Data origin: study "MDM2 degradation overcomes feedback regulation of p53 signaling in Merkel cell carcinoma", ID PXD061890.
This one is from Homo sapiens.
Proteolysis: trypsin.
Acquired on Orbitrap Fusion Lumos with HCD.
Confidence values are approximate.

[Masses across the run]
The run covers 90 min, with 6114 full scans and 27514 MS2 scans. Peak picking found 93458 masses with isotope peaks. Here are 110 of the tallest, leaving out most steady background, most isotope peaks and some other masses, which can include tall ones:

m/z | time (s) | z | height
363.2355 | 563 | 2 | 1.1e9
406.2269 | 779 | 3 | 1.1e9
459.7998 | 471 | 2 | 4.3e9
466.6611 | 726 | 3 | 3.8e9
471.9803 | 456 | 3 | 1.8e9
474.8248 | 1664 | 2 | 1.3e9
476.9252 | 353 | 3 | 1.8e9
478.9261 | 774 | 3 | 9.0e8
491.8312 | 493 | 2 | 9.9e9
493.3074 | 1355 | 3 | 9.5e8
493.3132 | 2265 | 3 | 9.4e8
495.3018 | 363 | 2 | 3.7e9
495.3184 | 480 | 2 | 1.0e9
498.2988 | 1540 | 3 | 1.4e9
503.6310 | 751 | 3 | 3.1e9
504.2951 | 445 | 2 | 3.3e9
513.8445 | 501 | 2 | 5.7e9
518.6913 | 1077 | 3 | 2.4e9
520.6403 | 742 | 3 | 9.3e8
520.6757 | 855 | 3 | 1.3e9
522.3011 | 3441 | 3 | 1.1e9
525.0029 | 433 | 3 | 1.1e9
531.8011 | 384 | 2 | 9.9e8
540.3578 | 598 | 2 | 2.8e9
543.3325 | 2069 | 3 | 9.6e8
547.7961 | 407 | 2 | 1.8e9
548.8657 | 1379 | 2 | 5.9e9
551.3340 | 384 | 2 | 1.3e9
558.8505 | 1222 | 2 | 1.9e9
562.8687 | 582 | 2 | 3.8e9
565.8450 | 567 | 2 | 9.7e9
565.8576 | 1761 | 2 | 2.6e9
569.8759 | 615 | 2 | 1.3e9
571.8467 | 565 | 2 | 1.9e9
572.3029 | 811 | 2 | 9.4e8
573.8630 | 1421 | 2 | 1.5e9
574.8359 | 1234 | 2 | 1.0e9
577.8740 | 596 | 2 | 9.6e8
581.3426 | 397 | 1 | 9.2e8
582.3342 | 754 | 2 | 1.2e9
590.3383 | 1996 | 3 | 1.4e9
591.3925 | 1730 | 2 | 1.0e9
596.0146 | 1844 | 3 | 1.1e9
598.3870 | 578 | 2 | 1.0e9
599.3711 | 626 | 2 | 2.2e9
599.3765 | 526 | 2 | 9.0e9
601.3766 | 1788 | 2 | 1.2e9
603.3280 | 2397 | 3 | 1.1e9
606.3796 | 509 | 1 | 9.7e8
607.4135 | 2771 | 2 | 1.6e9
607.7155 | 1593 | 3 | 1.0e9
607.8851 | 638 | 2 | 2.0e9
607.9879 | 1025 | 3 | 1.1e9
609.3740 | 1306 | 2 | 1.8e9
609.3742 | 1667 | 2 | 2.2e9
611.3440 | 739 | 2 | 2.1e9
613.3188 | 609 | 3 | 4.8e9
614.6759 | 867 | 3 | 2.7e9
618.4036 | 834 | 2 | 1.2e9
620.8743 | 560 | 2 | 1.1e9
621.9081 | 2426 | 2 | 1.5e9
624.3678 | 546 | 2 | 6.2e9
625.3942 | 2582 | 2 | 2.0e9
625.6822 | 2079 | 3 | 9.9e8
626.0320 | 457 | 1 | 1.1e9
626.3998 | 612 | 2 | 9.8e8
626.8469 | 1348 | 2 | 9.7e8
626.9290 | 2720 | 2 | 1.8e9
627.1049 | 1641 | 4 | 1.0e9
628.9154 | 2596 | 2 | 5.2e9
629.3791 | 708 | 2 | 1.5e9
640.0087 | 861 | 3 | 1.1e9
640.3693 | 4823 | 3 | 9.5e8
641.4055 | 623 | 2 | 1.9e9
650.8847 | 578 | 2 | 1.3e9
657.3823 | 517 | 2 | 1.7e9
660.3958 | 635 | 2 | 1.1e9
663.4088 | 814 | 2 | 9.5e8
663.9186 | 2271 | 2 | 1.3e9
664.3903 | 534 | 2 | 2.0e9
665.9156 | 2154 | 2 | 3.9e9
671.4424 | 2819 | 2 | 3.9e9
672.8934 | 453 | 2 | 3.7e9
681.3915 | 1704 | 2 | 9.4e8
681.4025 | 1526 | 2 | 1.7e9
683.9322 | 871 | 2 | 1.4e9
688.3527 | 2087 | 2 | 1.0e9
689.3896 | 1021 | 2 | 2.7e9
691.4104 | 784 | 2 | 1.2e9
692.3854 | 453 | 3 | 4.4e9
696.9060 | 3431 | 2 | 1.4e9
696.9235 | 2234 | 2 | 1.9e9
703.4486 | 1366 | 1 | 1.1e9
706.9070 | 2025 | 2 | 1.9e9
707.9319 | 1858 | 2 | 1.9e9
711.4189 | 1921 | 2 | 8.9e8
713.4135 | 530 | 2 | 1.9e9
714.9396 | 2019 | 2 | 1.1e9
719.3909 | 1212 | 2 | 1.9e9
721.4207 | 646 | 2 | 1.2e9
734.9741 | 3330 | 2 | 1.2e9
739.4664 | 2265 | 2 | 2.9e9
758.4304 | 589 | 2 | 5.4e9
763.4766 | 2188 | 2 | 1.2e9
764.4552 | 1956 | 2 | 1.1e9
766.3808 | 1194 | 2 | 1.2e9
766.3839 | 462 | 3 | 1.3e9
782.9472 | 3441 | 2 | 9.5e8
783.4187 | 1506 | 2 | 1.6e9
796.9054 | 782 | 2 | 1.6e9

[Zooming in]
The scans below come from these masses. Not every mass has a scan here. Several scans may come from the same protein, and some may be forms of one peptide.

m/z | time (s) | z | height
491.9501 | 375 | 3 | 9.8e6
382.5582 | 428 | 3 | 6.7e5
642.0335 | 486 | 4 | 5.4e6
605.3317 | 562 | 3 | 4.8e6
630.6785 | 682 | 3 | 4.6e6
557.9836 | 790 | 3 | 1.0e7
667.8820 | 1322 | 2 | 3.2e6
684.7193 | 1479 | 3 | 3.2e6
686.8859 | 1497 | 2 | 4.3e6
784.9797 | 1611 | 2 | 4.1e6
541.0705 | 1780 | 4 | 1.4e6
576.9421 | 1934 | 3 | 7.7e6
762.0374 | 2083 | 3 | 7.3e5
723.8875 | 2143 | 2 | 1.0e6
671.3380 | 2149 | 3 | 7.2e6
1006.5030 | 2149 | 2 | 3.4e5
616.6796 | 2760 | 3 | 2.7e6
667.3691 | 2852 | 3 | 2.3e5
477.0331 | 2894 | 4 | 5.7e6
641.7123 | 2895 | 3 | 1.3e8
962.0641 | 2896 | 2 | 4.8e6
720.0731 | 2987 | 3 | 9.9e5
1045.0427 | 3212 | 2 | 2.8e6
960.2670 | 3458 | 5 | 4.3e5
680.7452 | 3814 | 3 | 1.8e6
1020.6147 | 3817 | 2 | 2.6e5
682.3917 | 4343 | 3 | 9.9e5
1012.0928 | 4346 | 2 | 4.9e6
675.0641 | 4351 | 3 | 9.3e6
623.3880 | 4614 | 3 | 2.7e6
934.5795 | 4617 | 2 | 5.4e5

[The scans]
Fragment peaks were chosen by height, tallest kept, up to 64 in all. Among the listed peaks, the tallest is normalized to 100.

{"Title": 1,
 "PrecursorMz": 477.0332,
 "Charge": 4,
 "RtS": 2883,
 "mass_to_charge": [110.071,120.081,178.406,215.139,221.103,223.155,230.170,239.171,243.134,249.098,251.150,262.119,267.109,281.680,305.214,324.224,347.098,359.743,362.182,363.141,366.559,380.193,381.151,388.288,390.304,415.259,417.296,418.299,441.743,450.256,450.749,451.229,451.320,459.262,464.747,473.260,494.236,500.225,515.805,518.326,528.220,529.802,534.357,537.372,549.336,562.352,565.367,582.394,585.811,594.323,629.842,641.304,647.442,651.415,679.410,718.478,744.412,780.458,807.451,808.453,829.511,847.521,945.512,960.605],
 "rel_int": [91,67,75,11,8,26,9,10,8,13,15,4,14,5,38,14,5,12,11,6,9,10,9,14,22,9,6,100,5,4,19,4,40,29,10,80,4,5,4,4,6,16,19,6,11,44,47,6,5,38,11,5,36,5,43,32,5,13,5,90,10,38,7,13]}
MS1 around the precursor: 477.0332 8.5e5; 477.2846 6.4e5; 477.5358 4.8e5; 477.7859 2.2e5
Peak labels:
451.32 → y(1) +K[TMTpro]
534.36 → y(2) +T[Dehydrated]
647.44 → y(3) +L
324.22 → y(3)(2+)
718.48 → y(4) +A
359.74 → y(4)(2+)
847.52 → y(5) +E
960.61 → y(6) +I
549.34 → y(7)(2+) +H
366.56 → y(7)(3+)
744.41 → y(10)(2+) +FNE
418.30 → b(1) +[TMTpro]-L
565.37 → b(2) +F
679.41 → b(3) +N
808.45 → b(4) +E
945.51 → b(5) +H
473.26 → b(5)(2+)
529.80 → b(6)(2+) +I
594.32 → b(7)(2+) +E
629.84 → b(8)(2+) +A
829.51 → y(5)-H2O
415.26 → y(5)-H2O(2+)
464.75 → b(5)-NH3(2+)
585.81 → b(7)-NH3(2+)
390.30 → a(1)
537.37 → a(2)
651.42 → a(3)
780.46 → a(4)
215.14 → IE-CO internal
223.16 → HI-CO internal
243.13 → IE internal
249.10 → EH-H2O internal
251.15 → HI internal
262.12 → FN internal
267.11 → EH internal
362.18 → EHI-H2O internal
363.14 → NEH-H2O internal
380.19 → EHI internal
381.15 → NEH internal
451.23 → HIEA internal
494.24 → NEHI internal
528.22 → FNEH internal
110.07 → Imm-H
120.08 → Imm-F
305.21 → tag ion
Leading candidate: [TMTpro]-LFNEHIEALT[Dehydrated]K[TMTpro]
Conf.: highly likely, 90%
Source protein: Transcription elongation regulator 1 (TCERG1, O14776)

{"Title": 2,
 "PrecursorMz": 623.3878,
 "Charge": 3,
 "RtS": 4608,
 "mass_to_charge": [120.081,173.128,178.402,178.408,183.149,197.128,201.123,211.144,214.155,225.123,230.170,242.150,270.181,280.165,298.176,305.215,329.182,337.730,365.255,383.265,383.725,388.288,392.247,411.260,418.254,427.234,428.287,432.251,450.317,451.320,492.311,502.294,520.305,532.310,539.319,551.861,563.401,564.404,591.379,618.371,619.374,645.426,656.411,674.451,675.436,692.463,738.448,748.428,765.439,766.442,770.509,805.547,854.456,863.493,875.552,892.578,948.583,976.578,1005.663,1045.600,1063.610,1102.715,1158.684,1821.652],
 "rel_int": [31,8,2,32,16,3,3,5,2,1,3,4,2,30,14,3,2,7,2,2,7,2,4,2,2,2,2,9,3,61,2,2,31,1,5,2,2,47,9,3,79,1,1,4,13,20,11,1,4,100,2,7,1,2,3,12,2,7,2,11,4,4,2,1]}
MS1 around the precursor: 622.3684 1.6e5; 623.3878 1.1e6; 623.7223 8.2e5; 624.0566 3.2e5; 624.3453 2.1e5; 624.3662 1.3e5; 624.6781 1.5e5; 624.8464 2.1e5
Peak labels:
451.32 → y(1) +K[TMTpro]
564.40 → y(2) +L
692.46 → y(3) +Q
805.55 → y(4) +L
892.58 → y(5) +S
1005.66 → y(6) +L
1102.72 → y(7) +P
551.86 → y(7)(2+)
392.25 → b(1) +[TMTpro]-S
520.31 → b(2) +Q
619.37 → b(3) +V
766.44 → b(4) +F
863.49 → b(5) +P
976.58 → b(6) +L
1063.61 → b(7) +S
674.45 → y(3)-H2O
675.44 → y(3)-NH3
875.55 → y(5)-NH3
502.29 → b(2)-H2O
748.43 → b(4)-H2O
1045.60 → b(7)-H2O
1158.68 → b(8)-H2O
492.31 → a(2)
591.38 → a(3)
738.45 → a(4)
948.58 → a(6)
173.13 → LS-CO internal
183.15 → PL-CO internal
201.12 → LS internal
211.14 → PL internal
214.16 → LQ-CO internal
242.15 → LQ internal
280.17 → PLS-H2O internal
298.18 → PLS internal
329.18 → SLQ internal
411.26 → PLSL internal
539.32 → PLSLQ internal
120.08 → Imm-F
305.22 → tag ion
Leading candidate: [TMTpro]-SQVFPLSLQLK[TMTpro]
Conf.: almost certain, 99%
Source protein: Plexin-D1 (PLXND1, Q9Y4D7)

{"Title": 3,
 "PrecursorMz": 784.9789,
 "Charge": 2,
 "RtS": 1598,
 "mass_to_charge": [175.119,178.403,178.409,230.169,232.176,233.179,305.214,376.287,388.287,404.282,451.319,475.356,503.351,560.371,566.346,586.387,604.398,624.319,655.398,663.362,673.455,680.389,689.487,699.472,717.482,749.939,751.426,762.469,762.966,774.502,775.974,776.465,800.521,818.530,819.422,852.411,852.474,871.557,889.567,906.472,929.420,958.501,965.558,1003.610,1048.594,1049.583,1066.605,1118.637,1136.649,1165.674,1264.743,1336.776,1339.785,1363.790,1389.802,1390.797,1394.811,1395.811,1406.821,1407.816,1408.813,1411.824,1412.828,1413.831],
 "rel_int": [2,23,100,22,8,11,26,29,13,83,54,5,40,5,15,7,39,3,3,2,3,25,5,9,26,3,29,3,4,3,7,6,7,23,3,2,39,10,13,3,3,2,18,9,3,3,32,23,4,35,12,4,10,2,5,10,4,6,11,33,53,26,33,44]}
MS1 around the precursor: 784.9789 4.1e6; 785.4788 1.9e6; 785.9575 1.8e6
Peak labels:
451.32 → y(1) +K[TMTpro]
566.35 → y(2) +D
680.39 → y(3) +N
751.43 → y(4) +A
852.47 → y(5) +T
965.56 → y(6) +L
1066.61 → y(7) +T
1165.67 → y(8) +V
404.28 → b(1) +[TMTpro]-V
503.35 → b(2) +V
604.40 → b(3) +T
717.48 → b(4) +L
818.53 → b(5) +T
889.57 → b(6) +A
1003.61 → b(7) +N
1118.64 → b(8) +D
663.36 → y(3)-NH3
1048.59 → y(7)-H2O
1049.58 → y(7)-NH3
586.39 → b(3)-H2O
699.47 → b(4)-H2O
800.52 → b(5)-H2O
871.56 → b(6)-H2O
376.29 → a(1)
475.36 → a(2)
689.49 → a(4)
775.97 → precursor-H2O(2+)
776.47 → precursor-NH3(2+)
305.21 → tag ion
Leading candidate: [TMTpro]-VVTLTANDK[TMTpro]
Conf.: almost certain, 99%
Source protein: Transmembrane 7 superfamily member 3 (TM7SF3, Q9NS93)

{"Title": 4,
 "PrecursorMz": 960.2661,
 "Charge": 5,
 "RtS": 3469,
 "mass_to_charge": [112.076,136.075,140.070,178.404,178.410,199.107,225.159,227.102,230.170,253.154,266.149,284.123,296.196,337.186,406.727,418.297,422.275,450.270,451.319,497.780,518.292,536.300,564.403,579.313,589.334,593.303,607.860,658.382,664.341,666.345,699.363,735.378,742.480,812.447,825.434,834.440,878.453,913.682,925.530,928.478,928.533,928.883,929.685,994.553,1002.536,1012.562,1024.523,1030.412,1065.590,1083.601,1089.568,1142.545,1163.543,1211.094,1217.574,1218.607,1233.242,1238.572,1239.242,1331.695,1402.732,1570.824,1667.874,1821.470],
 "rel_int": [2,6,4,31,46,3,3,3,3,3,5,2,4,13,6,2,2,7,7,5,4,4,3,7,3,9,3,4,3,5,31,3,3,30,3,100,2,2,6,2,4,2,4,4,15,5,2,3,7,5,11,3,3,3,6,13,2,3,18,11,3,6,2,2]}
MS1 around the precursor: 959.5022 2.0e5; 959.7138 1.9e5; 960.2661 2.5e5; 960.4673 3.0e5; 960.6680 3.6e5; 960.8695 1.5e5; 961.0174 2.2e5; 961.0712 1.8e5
Peak labels: none
Leading candidate: unassigned

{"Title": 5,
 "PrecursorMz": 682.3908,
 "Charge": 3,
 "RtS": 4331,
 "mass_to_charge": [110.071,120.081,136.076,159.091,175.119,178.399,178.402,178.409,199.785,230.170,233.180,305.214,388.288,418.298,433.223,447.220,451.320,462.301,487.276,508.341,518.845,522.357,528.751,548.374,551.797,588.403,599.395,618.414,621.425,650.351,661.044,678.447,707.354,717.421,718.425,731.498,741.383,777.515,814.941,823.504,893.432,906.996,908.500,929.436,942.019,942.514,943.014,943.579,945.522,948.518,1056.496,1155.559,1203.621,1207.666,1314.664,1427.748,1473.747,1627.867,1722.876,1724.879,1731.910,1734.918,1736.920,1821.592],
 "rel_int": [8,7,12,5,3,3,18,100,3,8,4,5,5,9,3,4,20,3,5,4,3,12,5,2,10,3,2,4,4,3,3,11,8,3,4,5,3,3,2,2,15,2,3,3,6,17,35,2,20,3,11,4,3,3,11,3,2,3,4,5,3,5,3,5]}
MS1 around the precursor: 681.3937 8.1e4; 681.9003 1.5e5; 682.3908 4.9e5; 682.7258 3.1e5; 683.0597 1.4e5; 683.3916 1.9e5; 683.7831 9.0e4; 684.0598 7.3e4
Peak labels:
451.32 → y(1) +K[TMTpro]
678.45 → y(3) +NL
551.80 → y(6)(2+) +E[Cation:Na]IC[Carbamidomethyl]
1314.66 → y(8) +PD
1427.75 → y(9) +L
1627.87 → y(11) +TV
418.30 → b(1) +[TMTpro]-L
618.41 → b(3) +TV
731.50 → b(4) +L
943.58 → b(6) +PD
305.21 → tag ion
Leading candidate: [TMTpro]-LTVLPDEIC[Carbamidomethyl]NLK[TMTpro], carrying a sodium ion in place of a proton (+21.982 Da) at an undetermined site
Conf.: highly likely, 90%
Source protein: Leucine-rich repeat-containing protein 57 (LRRC57, Q8N9N7)

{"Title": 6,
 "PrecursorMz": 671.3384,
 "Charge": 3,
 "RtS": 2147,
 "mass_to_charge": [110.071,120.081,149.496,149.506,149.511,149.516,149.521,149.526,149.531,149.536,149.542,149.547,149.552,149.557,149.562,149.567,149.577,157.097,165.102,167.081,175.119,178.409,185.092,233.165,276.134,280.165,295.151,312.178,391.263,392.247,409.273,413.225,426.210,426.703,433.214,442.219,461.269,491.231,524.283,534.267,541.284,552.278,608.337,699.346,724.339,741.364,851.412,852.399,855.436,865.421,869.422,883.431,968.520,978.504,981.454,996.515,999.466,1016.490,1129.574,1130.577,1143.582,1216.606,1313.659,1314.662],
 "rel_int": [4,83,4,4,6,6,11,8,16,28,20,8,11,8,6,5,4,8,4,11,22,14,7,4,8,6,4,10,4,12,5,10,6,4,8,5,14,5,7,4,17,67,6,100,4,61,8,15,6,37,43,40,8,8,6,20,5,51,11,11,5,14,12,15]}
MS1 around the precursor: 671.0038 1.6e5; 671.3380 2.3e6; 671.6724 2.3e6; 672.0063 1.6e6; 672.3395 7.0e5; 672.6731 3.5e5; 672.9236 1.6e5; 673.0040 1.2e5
Peak labels:
175.12 → y(1) +R
312.18 → y(2) +H
413.23 → y(3) +T
541.28 → y(4) +Q
741.36 → y(6) +AE
869.42 → y(7) +Q
1016.49 → y(8) +F
1129.57 → y(9) +L
1216.61 → y(10) +S
1313.66 → y(11) +P
392.25 → b(1) +[TMTpro]-S
552.28 → b(2) +C[Carbamidomethyl]
699.35 → b(3) +F
883.43 → b(5) +PS
996.52 → b(6) +L
1143.58 → b(7) +F
295.15 → y(2)-NH3
724.34 → y(6)-NH3
851.41 → y(7)-H2O
852.40 → y(7)-NH3
426.21 → y(7)-H2O(2+)
426.70 → y(7)-NH3(2+)
999.47 → y(8)-NH3
534.27 → b(2)-H2O
865.42 → b(5)-H2O
978.50 → b(6)-H2O
524.28 → a(2)
855.44 → a(5)
968.52 → a(6)
157.10 → PS-CO internal
167.08 → PS-H2O internal
185.09 → PS internal
276.13 → FQ internal
110.07 → Imm-H
120.08 → Imm-F
1130.58 → y(9)+i
1314.66 → y(11)+i
Leading candidate: [TMTpro]-SC[Carbamidomethyl]FPSLFQAEQTHR
Conf.: almost certain, 99%
Source protein: Protoporphyrinogen oxidase (PPOX, P50336)

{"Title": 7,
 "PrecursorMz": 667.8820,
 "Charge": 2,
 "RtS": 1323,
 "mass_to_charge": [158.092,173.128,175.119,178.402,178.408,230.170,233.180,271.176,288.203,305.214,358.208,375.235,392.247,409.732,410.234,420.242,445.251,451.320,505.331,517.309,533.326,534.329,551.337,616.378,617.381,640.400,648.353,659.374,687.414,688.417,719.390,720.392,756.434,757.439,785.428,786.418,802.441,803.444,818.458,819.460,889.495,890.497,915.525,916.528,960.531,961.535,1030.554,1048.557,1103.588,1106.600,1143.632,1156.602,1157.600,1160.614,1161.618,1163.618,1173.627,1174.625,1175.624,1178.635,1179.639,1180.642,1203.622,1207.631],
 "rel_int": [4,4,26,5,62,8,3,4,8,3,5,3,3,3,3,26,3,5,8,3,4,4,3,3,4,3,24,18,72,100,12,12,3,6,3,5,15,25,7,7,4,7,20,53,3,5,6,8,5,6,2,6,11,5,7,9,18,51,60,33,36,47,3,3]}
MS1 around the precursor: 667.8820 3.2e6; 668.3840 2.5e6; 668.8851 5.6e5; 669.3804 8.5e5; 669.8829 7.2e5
Peak labels:
175.12 → y(1) +R
288.20 → y(2) +L
375.24 → y(3) +S
517.31 → y(5) +AA
616.38 → y(6) +V
687.41 → y(7) +A
802.44 → y(8) +N[Deamidated]
915.53 → y(9) +I
420.24 → b(1) +[TMTpro]-D
533.33 → b(2) +I
648.35 → b(3) +N[Deamidated]
719.39 → b(4) +A
818.46 → b(5) +V
889.50 → b(6) +A
960.53 → b(7) +A
158.09 → y(1)-NH3
271.18 → y(2)-NH3
358.21 → y(3)-NH3
392.25 → a(1)
505.33 → a(2)
659.37 → precursor-NH3(2+)
305.21 → tag ion
819.46 → b(5)+i
Leading candidate: [TMTpro]-DIN[Deamidated]AVAASLR
Conf.: almost certain, 99%
Source protein: eIF5-mimic protein 2 (BZW1, Q7L1Q6)

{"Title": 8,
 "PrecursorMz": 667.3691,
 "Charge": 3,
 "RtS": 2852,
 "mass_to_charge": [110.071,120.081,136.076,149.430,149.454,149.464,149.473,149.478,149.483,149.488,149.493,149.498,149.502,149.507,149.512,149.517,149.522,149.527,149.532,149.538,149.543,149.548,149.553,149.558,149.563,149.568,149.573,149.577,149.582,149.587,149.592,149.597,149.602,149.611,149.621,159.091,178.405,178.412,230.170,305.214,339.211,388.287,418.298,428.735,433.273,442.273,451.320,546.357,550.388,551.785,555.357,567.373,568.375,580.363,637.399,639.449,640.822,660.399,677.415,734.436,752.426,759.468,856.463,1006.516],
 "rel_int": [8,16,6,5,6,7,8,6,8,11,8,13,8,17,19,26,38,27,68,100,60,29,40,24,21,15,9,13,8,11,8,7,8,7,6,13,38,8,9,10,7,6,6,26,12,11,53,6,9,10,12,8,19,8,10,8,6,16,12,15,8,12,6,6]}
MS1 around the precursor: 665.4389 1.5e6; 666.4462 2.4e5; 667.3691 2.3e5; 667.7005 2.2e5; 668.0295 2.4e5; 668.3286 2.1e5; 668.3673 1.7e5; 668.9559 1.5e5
Peak labels: none
Leading candidate: no reliable match

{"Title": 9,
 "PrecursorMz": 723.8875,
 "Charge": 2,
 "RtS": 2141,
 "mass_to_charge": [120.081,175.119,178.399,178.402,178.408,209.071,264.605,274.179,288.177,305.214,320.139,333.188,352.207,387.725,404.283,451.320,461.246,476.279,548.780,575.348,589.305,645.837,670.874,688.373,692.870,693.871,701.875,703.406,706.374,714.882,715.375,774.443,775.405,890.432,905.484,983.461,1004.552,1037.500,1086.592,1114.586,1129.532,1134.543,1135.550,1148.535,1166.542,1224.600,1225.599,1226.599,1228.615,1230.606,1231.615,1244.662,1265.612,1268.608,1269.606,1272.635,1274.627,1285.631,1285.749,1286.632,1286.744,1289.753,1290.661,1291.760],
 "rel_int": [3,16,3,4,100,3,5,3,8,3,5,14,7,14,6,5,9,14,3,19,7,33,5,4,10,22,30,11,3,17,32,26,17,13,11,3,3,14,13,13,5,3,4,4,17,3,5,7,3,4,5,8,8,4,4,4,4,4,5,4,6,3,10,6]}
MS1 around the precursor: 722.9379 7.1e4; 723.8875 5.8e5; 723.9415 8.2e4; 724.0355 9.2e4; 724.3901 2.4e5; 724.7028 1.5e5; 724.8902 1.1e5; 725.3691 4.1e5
Peak labels: none
Leading candidate: unidentified

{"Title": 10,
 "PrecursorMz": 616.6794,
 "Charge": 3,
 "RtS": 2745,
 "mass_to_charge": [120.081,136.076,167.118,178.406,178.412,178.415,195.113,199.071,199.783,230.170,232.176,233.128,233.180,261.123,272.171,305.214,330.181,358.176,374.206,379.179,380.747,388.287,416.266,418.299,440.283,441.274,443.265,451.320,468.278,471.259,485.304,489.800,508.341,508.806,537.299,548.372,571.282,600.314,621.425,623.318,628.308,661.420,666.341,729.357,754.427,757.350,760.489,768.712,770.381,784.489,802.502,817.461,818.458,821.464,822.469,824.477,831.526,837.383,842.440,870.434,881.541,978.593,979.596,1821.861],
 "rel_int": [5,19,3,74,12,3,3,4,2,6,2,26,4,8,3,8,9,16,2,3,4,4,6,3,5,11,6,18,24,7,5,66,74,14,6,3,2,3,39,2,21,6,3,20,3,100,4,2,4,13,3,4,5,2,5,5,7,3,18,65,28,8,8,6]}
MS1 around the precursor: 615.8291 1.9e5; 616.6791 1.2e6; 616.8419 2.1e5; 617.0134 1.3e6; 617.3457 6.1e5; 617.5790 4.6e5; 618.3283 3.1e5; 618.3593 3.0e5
Peak labels:
451.32 → y(1) +K[TMTpro]
508.34 → y(2) +G
621.43 → y(3) +L
784.49 → y(4) +Y
881.54 → y(5) +P
441.27 → y(5)(2+)
978.59 → y(6) +P
489.80 → y(6)(2+)
468.28 → b(1) +[TMTpro]-Y
628.31 → b(2) +C[Carbamidomethyl]
757.35 → b(3) +E
870.43 → b(4) +L
440.28 → a(1)
600.31 → a(2)
729.36 → a(3)
842.44 → a(4)
167.12 → PP-CO internal
195.11 → PP internal
233.13 → PY-CO internal
261.12 → PY internal
358.18 → PPY internal
374.21 → PYL internal
471.26 → LPPY internal
136.08 → Imm-Y
305.21 → tag ion
979.60 → y(6)+i
Leading candidate: [TMTpro]-YC[Carbamidomethyl]ELPPYLGK[TMTpro]
Conf.: almost certain, 99%
Source protein: Lysophospholipase D GDPD1 (GDPD1, Q8N9F7)

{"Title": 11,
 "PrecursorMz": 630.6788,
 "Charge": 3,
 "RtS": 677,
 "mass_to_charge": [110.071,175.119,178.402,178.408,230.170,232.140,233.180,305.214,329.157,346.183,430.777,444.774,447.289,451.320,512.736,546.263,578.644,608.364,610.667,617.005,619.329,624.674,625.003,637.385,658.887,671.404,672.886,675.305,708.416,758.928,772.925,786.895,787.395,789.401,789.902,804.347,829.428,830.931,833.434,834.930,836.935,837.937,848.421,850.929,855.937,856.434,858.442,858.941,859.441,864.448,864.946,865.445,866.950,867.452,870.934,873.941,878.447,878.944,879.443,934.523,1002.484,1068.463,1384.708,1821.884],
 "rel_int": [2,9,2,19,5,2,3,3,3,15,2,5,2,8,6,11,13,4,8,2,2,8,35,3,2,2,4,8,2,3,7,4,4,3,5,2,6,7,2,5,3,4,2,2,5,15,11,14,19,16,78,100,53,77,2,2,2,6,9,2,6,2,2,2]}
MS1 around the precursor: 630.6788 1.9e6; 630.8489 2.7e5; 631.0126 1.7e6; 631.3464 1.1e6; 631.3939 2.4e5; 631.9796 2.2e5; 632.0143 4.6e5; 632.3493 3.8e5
Peak labels:
175.12 → y(1) +R
232.14 → y(2) +G
346.18 → y(3) +N
546.26 → y(5) +AE
675.31 → y(6) +E
804.35 → y(7) +E
1002.48 → y(9) +VV
444.77 → b(2)(2+) +[TMTpro]-K[TMTpro]E[Cation:Na]
608.36 → b(5)(2+) +VVE
672.89 → b(6)(2+) +E
772.93 → b(8)(2+) +AE
329.16 → y(3)-NH3
624.67 → precursor-H2O(3+)
625.00 → precursor-NH3(3+)
305.21 → tag ion
Leading candidate: [TMTpro]-K[TMTpro]EVVEEAENGR with a sodium ion in place of a proton (+21.982 Da) (unlocalised)
Conf.: more likely than not, 75%
Competing matches: other (less likely, 25%)
Source protein: Prothymosin alpha (PTMA, P06454), if the peptide is right

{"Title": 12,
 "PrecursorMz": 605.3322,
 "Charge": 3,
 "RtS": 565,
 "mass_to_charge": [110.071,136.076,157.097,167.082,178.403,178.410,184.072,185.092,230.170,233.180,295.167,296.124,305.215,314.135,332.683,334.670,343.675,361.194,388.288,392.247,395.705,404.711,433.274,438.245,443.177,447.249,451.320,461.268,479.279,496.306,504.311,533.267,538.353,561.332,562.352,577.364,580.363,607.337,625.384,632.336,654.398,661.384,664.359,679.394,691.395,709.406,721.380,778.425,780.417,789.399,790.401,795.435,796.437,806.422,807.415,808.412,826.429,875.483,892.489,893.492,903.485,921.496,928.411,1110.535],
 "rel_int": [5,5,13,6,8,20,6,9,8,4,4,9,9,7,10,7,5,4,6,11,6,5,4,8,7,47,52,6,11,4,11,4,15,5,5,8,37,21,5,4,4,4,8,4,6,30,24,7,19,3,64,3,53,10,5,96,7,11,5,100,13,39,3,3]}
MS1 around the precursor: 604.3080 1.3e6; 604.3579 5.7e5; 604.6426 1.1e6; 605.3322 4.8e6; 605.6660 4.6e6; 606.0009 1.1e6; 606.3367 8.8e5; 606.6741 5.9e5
Peak labels:
451.32 → y(1) +K[TMTpro]
580.36 → y(2) +E
709.41 → y(3) +E
796.44 → y(4) +S
893.49 → y(5) +P
447.25 → y(5)(2+)
392.25 → b(1) +[TMTpro]-S
479.28 → b(2) +S
607.34 → b(3) +Q
664.36 → b(4) +G
721.38 → b(5) +G
808.41 → b(6) +S
921.50 → b(7) +L
562.35 → y(2)-H2O
691.40 → y(3)-H2O
778.43 → y(4)-H2O
875.48 → y(5)-H2O
438.25 → y(5)-H2O(2+)
461.27 → b(2)-H2O
790.40 → b(6)-H2O
903.49 → b(7)-H2O
780.42 → a(6)
157.10 → PS-CO internal
167.08 → PS-H2O internal
185.09 → PS internal
296.12 → PSE-H2O internal
314.14 → PSE internal
443.18 → PSEE internal
305.22 → tag ion
Leading candidate: [TMTpro]-SSQGGSLPSEEK[TMTpro]
Conf.: almost certain, 99%
Source protein: Secretogranin-1 (CHGB, P05060)

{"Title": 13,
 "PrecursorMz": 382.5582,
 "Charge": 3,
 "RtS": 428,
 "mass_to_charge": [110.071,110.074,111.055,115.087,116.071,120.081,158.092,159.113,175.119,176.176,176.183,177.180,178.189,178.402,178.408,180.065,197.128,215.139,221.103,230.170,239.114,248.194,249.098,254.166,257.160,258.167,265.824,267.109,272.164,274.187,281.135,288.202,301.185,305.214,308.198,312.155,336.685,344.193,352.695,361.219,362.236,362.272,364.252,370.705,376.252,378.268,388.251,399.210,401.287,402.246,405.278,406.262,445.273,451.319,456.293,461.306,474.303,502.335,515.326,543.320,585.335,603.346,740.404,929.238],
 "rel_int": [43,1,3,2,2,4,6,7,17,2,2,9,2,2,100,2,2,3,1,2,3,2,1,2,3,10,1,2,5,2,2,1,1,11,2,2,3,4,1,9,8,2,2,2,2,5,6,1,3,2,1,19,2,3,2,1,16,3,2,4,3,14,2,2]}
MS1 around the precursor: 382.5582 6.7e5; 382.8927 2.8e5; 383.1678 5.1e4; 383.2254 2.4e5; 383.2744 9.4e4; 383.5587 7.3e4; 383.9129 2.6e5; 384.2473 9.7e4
Peak labels:
175.12 → y(1) +R
274.19 → y(2) +V
361.22 → y(3) +S
474.30 → y(4) +I
603.35 → y(5) +E
740.40 → y(6) +H
370.71 → y(6)(2+)
406.26 → b(1) +[TMTpro]-T
543.32 → b(2) +H
272.16 → b(2)(2+)
336.69 → b(3)(2+) +E
158.09 → y(1)-NH3
257.16 → y(2)-NH3
344.19 → y(3)-NH3
456.29 → y(4)-H2O
585.34 → y(5)-H2O
378.27 → a(1)
515.33 → a(2)
239.11 → HE-CO internal
249.10 → HE-H2O internal
267.11 → HE internal
110.07 → Imm-H
305.21 → tag ion
Leading candidate: [TMTpro]-THEISVR
Conf.: almost certain, 99%
Source protein: Adenylate cyclase type 3 (ADCY3, O60266)

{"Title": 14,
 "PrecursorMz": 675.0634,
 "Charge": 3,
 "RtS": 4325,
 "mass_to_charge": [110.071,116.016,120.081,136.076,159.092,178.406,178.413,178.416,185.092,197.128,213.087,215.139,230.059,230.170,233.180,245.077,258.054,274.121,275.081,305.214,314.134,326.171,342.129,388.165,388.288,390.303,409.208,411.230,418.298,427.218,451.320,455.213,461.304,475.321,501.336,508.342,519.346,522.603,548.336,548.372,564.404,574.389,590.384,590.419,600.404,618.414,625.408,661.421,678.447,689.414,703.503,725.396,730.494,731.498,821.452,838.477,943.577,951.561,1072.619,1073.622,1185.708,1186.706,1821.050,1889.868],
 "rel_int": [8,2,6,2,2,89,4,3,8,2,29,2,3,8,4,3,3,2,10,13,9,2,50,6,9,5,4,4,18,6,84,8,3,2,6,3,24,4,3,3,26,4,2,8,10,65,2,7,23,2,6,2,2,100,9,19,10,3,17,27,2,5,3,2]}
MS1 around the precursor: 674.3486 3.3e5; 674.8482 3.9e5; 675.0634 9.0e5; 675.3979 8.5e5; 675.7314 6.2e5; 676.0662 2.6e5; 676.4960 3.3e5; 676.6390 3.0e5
Against scan 5, this peptide measures about 21.98 Da lighter. Recurring here: scan 5's b(1), b(3), b(4), b(6), y(1) and y(3).
Peak labels:
451.32 → y(1) +K[TMTpro]
564.40 → y(2) +L
678.45 → y(3) +N
838.48 → y(4) +C[Carbamidomethyl]
951.56 → y(5) +I
418.30 → b(1) +[TMTpro]-L
519.35 → b(2) +T
618.41 → b(3) +V
731.50 → b(4) +L
943.58 → b(6) +PD
1072.62 → b(7) +E
1185.71 → b(8) +I
661.42 → y(3)-NH3
821.45 → y(4)-NH3
411.23 → y(4)-NH3(2+)
501.34 → b(2)-H2O
600.40 → b(3)-H2O
390.30 → a(1)
590.42 → a(3)
703.50 → a(4)
185.09 → PD-CO internal
213.09 → PD internal
245.08 → DE internal
274.12 → IC[Carbamidomethyl] internal
275.08 → C[Carbamidomethyl]N internal
326.17 → LPD internal
342.13 → PDE internal
388.17 → IC[Carbamidomethyl]N internal
455.21 → LPDE internal
305.21 → tag ion
Leading candidate: [TMTpro]-LTVLPDEIC[Carbamidomethyl]NLK[TMTpro]
Conf.: almost certain, 99%
Source protein: Leucine-rich repeat-containing protein 57 (LRRC57, Q8N9N7)

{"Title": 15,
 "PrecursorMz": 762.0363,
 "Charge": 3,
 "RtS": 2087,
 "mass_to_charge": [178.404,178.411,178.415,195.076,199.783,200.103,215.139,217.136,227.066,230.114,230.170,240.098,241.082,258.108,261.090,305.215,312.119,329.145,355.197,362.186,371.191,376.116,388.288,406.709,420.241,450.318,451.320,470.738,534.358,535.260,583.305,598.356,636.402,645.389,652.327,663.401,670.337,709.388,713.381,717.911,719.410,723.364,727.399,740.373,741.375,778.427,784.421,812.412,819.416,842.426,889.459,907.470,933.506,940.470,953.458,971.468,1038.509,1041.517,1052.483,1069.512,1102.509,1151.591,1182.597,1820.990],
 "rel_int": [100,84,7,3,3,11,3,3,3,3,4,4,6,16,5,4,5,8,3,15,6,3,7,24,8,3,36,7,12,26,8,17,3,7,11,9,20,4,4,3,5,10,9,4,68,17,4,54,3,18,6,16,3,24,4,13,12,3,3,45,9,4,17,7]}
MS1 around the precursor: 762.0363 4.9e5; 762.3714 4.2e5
Peak labels:
451.32 → y(1) +K[TMTpro]
598.36 → y(2) +M[Oxidation]
727.40 → y(3) +E
842.43 → y(4) +D
971.47 → y(5) +E
1102.51 → y(6) +M
420.24 → b(1) +[TMTpro]-D
583.31 → b(2) +Y
670.34 → b(3) +S
741.38 → b(4) +A
812.41 → b(5) +A
940.47 → b(6) +Q
1069.51 → b(7) +E
1182.60 → b(8) +L
534.36 → y(2)-CH4SO
663.40 → y(3)-CH4SO
709.39 → y(3)-H2O
355.20 → y(3)-H2O(2+)
778.43 → y(4)-CH4SO
907.47 → y(5)-CH4SO
953.46 → y(5)-H2O
1038.51 → y(6)-CH4SO
1151.59 → y(7)-CH4SO
652.33 → b(3)-H2O
723.36 → b(4)-H2O
1052.48 → b(7)-NH3
713.38 → a(4)
784.42 → a(5)
1041.52 → a(7)
200.10 → AQ internal
230.11 → SAA internal
240.10 → QE-H2O internal
258.11 → QE internal
261.09 → ME internal
329.15 → AQE internal
371.19 → QEL internal
376.12 → MED internal
305.22 → tag ion
Leading candidate: [TMTpro]-DYSAAQELMEDEM[Oxidation]K[TMTpro]
Conf.: almost certain, 99%
Source protein: Tudor domain-containing protein 7 (TDRD7, Q8NHU6)

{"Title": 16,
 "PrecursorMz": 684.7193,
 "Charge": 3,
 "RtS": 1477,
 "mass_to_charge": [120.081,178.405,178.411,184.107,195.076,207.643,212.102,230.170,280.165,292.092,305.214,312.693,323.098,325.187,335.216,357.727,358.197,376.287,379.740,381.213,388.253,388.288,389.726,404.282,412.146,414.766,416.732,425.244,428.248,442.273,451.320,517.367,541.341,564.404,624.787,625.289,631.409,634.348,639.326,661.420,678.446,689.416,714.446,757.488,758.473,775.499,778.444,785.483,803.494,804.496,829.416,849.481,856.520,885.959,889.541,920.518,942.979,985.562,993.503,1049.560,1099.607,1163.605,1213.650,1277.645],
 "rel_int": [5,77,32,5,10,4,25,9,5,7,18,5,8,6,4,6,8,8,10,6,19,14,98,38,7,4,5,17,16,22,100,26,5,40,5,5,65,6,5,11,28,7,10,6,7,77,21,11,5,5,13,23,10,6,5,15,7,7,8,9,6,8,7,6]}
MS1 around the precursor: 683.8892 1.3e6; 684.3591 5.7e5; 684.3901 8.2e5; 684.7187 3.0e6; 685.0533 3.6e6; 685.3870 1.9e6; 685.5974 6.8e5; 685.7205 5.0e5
Peak labels:
451.32 → y(1) +K[TMTpro]
564.40 → y(2) +I
678.45 → y(3) +N
775.50 → y(4) +P
388.25 → y(4)(2+)
889.54 → y(5) +N
404.28 → b(1) +[TMTpro]-V
517.37 → b(2) +L
631.41 → b(3) +N
778.44 → b(4) +M[Oxidation]
849.48 → b(5) +A
920.52 → b(6) +A
1049.56 → b(7) +E
1163.61 → b(8) +N
1277.65 → b(9) +N
661.42 → y(3)-NH3
757.49 → y(4)-H2O
758.47 → y(4)-NH3
379.74 → y(4)-NH3(2+)
714.45 → b(4)-CH4SO
785.48 → b(5)-CH4SO
856.52 → b(6)-CH4SO
985.56 → b(7)-CH4SO
1099.61 → b(8)-CH4SO
1213.65 → b(9)-CH4SO
376.29 → a(1)
184.11 → NP-CO internal
212.10 → NP internal
325.19 → PNI internal
305.21 → tag ion
Leading candidate: [TMTpro]-VLNM[Oxidation]AAENNPNIK[TMTpro]
Conf.: almost certain, 99%
Source protein: Neurexin-3 (NRXN3, Q9Y4C0)

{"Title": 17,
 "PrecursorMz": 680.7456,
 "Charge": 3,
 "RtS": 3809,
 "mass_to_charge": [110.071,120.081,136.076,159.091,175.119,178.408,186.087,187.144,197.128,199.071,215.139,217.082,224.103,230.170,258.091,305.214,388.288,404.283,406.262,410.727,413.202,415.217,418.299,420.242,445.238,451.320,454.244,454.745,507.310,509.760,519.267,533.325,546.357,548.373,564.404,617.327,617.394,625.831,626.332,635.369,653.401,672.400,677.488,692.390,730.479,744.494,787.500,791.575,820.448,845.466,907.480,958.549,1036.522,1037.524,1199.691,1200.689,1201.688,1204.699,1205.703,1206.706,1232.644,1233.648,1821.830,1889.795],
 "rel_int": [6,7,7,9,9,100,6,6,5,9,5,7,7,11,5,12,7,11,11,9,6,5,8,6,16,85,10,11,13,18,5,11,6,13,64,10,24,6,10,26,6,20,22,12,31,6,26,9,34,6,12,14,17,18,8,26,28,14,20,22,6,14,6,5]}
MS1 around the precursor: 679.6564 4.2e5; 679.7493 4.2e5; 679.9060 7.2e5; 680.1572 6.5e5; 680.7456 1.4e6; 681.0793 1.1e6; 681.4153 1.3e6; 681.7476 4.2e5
Peak labels:
451.32 → y(1) +K[TMTpro]
564.40 → y(2) +L
677.49 → y(3) +L
406.26 → b(1) +[TMTpro]-T
507.31 → b(2) +T
635.37 → b(3) +Q
692.39 → b(4) +G
820.45 → b(5) +Q
907.48 → b(6) +S
1036.52 → b(7) +E
1232.64 → b(9)-H2O
305.21 → tag ion
1037.52 → b(7)+i
Leading candidate: [TMTpro]-TTQGQSELTLLLK[TMTpro]
Conf.: almost certain, 99%
Source protein: eIF5-mimic protein 2 (BZW1, Q7L1Q6)

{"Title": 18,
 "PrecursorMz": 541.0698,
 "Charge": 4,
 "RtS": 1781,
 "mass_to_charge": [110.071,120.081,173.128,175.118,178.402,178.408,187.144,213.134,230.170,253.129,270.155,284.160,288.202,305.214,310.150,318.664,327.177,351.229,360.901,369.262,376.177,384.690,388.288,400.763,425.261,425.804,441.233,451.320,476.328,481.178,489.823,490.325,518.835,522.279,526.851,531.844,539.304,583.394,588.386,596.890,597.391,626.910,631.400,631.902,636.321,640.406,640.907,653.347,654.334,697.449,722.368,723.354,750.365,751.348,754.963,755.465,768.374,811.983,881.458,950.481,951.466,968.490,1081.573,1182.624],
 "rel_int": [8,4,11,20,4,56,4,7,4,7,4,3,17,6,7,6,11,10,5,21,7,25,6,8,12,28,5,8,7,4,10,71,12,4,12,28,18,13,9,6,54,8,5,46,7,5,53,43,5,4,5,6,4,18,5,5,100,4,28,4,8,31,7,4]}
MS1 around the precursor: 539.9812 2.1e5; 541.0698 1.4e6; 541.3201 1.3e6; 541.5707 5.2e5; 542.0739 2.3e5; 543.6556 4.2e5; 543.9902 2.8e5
Peak labels:
175.12 → y(1) +R
288.20 → y(2) +L
425.26 → y(3) +H
213.13 → y(3)(2+)
539.30 → y(4) +N
270.16 → y(4)(2+)
653.35 → y(5) +N
327.18 → y(5)(2+)
768.37 → y(6) +N[Deamidated]
384.69 → y(6)(2+)
881.46 → y(7) +L
441.23 → y(7)(2+)
968.49 → y(8) +S
1081.57 → y(9) +L
1182.62 → y(10) +T
369.26 → b(1)(2+) +[TMTpro]-K[TMTpro]
425.80 → b(2)(2+) +L
490.33 → b(3)(2+) +E
597.39 → b(5)(2+) +TL
640.91 → b(6)(2+) +S
697.45 → b(7)(2+) +L
754.96 → b(8)(2+) +N[Deamidated]
811.98 → b(9)(2+) +N
522.28 → y(4)-NH3
636.32 → y(5)-NH3
318.66 → y(5)-NH3(2+)
751.35 → y(6)-NH3
376.18 → y(6)-NH3(2+)
950.48 → y(8)-H2O
951.47 → y(8)-NH3
531.84 → b(4)-H2O(2+)
588.39 → b(5)-H2O(2+)
631.90 → b(6)-H2O(2+)
481.18 → N[Deamidated]NNH internal
110.07 → Imm-H
305.21 → tag ion
755.47 → b(8)(2+)+i
Leading candidate: [TMTpro]-K[TMTpro]LETLSLN[Deamidated]NNHLR
Conf.: almost certain, 99%
Source protein: Leucine-rich repeat-containing protein 57 (LRRC57, Q8N9N7)

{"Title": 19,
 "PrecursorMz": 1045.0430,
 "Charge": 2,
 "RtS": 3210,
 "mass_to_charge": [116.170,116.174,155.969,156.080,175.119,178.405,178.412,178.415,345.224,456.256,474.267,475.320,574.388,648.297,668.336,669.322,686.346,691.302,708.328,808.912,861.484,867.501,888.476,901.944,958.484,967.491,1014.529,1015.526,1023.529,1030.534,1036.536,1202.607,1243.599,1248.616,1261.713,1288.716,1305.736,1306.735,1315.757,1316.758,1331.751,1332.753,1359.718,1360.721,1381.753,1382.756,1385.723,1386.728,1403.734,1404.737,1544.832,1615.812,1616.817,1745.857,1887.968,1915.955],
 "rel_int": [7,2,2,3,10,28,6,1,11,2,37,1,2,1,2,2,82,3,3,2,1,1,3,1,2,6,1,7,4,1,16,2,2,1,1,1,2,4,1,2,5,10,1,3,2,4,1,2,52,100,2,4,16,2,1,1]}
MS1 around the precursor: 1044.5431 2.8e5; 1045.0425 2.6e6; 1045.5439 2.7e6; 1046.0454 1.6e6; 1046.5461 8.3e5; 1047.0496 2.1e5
Peak labels: none
Leading candidate: unidentified

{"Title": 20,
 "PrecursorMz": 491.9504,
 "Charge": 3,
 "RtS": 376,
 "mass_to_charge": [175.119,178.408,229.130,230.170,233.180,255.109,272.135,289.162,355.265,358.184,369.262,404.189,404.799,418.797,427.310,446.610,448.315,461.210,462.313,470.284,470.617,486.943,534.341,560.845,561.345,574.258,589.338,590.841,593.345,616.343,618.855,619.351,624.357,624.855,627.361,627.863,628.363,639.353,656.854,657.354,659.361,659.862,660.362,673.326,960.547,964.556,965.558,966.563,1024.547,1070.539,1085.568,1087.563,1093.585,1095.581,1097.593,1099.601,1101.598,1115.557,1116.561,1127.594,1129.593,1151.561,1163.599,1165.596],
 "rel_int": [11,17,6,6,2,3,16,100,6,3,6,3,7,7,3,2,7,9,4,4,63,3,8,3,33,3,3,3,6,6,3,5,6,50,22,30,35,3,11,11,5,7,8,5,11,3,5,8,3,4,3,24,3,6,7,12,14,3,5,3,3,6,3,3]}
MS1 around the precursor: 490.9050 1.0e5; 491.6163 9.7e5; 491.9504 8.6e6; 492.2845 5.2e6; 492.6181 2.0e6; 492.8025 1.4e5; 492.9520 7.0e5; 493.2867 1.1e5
Peak labels:
175.12 → y(1) +R
289.16 → y(2) +N
404.19 → y(3) +D
369.26 → b(1)(2+) +[TMTpro]-K[TMTpro]
418.80 → b(2)(2+) +V
462.31 → b(3)(2+) +S
593.35 → b(5)(2+) +M[Oxidation]D
272.14 → y(2)-NH3
574.26 → y(5)-CH4SO
673.33 → y(6)-CH4SO
470.62 → precursor-CH4SO(3+)
Leading candidate: [TMTpro]-K[TMTpro]VSM[Oxidation]DNR
Conf.: almost certain, 99%
Source protein: eIF5-mimic protein 2 (BZW1, Q7L1Q6)

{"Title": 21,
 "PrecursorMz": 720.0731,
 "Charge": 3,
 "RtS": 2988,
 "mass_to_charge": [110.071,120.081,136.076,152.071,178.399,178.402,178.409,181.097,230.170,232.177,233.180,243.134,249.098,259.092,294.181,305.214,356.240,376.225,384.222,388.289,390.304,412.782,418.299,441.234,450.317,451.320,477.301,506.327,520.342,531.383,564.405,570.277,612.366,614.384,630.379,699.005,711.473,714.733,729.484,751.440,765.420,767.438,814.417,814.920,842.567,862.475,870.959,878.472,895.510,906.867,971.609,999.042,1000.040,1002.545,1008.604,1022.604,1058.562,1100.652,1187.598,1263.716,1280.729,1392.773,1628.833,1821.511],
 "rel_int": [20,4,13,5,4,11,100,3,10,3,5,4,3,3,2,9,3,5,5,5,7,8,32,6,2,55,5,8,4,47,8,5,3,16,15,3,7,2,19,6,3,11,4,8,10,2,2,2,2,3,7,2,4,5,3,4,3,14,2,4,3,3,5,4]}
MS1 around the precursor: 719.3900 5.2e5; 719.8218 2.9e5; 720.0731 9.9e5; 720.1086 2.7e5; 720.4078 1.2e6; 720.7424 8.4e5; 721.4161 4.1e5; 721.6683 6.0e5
Peak labels: none
Leading candidate: unidentified

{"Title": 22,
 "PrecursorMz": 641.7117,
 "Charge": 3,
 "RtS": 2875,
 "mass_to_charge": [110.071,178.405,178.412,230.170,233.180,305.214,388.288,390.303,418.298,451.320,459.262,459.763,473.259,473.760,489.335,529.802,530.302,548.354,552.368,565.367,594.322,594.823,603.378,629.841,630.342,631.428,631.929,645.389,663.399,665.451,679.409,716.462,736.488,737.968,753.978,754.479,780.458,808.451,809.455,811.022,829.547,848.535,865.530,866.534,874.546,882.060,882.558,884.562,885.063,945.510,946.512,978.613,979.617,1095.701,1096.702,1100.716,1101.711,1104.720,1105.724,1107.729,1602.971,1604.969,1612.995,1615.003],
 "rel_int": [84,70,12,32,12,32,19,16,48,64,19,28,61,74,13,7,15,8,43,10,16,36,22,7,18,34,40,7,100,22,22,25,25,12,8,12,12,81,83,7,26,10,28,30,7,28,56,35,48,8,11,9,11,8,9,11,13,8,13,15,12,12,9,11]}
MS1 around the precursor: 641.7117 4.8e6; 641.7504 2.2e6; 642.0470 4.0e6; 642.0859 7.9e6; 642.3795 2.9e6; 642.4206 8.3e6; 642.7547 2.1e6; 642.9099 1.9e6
Compared with scan 1, this peptide measures about 18.01 Da heavier. Shared peaks include scan 1's b(3), b(4), b(5), b(5)(2+), b(6)(2+), b(7)(2+), b(8)(2+) and y(1). Shifted by that mass: scan 1's y(2) to 552.37, y(3) to 665.45, y(4) to 736.49, y(5) to 865.53, y(6) to 978.61.
Peak labels:
451.32 → y(1) +K[TMTpro]
552.37 → y(2) +T
665.45 → y(3) +L
736.49 → y(4) +A
865.53 → y(5) +E
978.61 → y(6) +I
418.30 → b(1) +[TMTpro]-L
565.37 → b(2) +F
679.41 → b(3) +N
808.45 → b(4) +E
945.51 → b(5) +H
473.26 → b(5)(2+)
529.80 → b(6)(2+) +I
594.32 → b(7)(2+) +E
629.84 → b(8)(2+) +A
390.30 → a(1)
780.46 → a(4)
110.07 → Imm-H
305.21 → tag ion
809.46 → b(4)+i
866.53 → y(5)+i
979.62 → y(6)+i
Leading candidate: [TMTpro]-LFNEHIEALTK[TMTpro]
Conf.: almost certain, 99%
Source protein: Transcription elongation regulator 1 (TCERG1, O14776)
Another precursor seems to contribute: [TMTpro]-IANLLK[TMTpro]PDK[TMTpro] (3+), giving b(2) 489.34, b(3) 603.38, y(3) 663.40, b(4) 716.46, b(5) 829.55, y(4) 1095.70

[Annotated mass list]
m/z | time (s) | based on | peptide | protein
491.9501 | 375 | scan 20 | [TMTpro]-K[TMTpro]VSM[Oxidation]DNR | BZW1
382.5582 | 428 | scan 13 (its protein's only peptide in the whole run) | [TMTpro]-THEISVR | ADCY3 (rests on one peptide)
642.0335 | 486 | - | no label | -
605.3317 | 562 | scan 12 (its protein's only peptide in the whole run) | [TMTpro]-SSQGGSLPSEEK[TMTpro] | CHGB (rests on one peptide)
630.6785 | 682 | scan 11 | [TMTpro]-K[TMTpro]EVVEEAENGR + a sodium ion in place of a proton (+21.982 Da) (site open) (uncertain) | PTMA, if the peptide is right
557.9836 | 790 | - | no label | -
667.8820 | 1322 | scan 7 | [TMTpro]-DIN[Deamidated]AVAASLR | BZW1
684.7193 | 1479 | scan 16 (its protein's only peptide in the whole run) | [TMTpro]-VLNM[Oxidation]AAENNPNIK[TMTpro] | NRXN3 (rests on one peptide)
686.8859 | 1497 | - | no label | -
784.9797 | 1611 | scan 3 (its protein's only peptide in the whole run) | [TMTpro]-VVTLTANDK[TMTpro] | TM7SF3 (rests on one peptide)
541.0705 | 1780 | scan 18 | [TMTpro]-K[TMTpro]LETLSLN[Deamidated]NNHLR | LRRC57
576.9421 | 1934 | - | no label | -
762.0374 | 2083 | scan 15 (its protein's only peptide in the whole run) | [TMTpro]-DYSAAQELMEDEM[Oxidation]K[TMTpro] | TDRD7 (rests on one peptide)
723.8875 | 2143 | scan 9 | no label | -
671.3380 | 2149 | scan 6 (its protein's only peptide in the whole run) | [TMTpro]-SC[Carbamidomethyl]FPSLFQAEQTHR | PPOX (rests on one peptide)
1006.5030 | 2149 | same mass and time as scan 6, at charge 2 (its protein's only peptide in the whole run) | [TMTpro]-SC[Carbamidomethyl]FPSLFQAEQTHR | PPOX (rests on one peptide)
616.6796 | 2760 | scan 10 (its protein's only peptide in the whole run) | [TMTpro]-YC[Carbamidomethyl]ELPPYLGK[TMTpro] | GDPD1 (rests on one peptide)
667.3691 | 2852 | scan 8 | no label | -
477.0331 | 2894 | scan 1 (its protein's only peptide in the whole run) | [TMTpro]-LFNEHIEALT[Dehydrated]K[TMTpro] | TCERG1 (rests on one peptide)
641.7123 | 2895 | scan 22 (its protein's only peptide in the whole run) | [TMTpro]-LFNEHIEALTK[TMTpro] | TCERG1 (rests on one peptide)
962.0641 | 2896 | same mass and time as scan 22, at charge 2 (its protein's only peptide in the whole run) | [TMTpro]-LFNEHIEALTK[TMTpro] | TCERG1 (rests on one peptide)
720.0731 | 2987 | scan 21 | no label | -
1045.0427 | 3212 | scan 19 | no label | -
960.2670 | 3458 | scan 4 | no label | -
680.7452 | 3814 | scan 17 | [TMTpro]-TTQGQSELTLLLK[TMTpro] | BZW1
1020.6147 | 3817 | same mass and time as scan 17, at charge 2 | [TMTpro]-TTQGQSELTLLLK[TMTpro] | BZW1
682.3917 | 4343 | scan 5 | [TMTpro]-LTVLPDEIC[Carbamidomethyl]NLK[TMTpro], carrying a sodium ion in place of a proton (+21.982 Da) at an undetermined site | LRRC57
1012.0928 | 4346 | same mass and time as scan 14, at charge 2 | [TMTpro]-LTVLPDEIC[Carbamidomethyl]NLK[TMTpro] | LRRC57
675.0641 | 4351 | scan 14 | [TMTpro]-LTVLPDEIC[Carbamidomethyl]NLK[TMTpro] | LRRC57
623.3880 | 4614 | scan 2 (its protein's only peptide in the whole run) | [TMTpro]-SQVFPLSLQLK[TMTpro] | PLXND1 (rests on one peptide)
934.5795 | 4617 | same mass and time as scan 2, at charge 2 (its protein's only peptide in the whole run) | [TMTpro]-SQVFPLSLQLK[TMTpro] | PLXND1 (rests on one peptide)

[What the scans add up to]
- Scans 5, 14 and 18: 2 peptides of Leucine-rich repeat-containing protein 57 (LRRC57, Q8N9N7). These scans cover residues 74-98 of its 239 residues.
- Scans 7, 17 and 20: 3 peptides of eIF5-mimic protein 2 (BZW1, Q7L1Q6). These scans cover residues 198-214 and 332-344 of its 419 residues.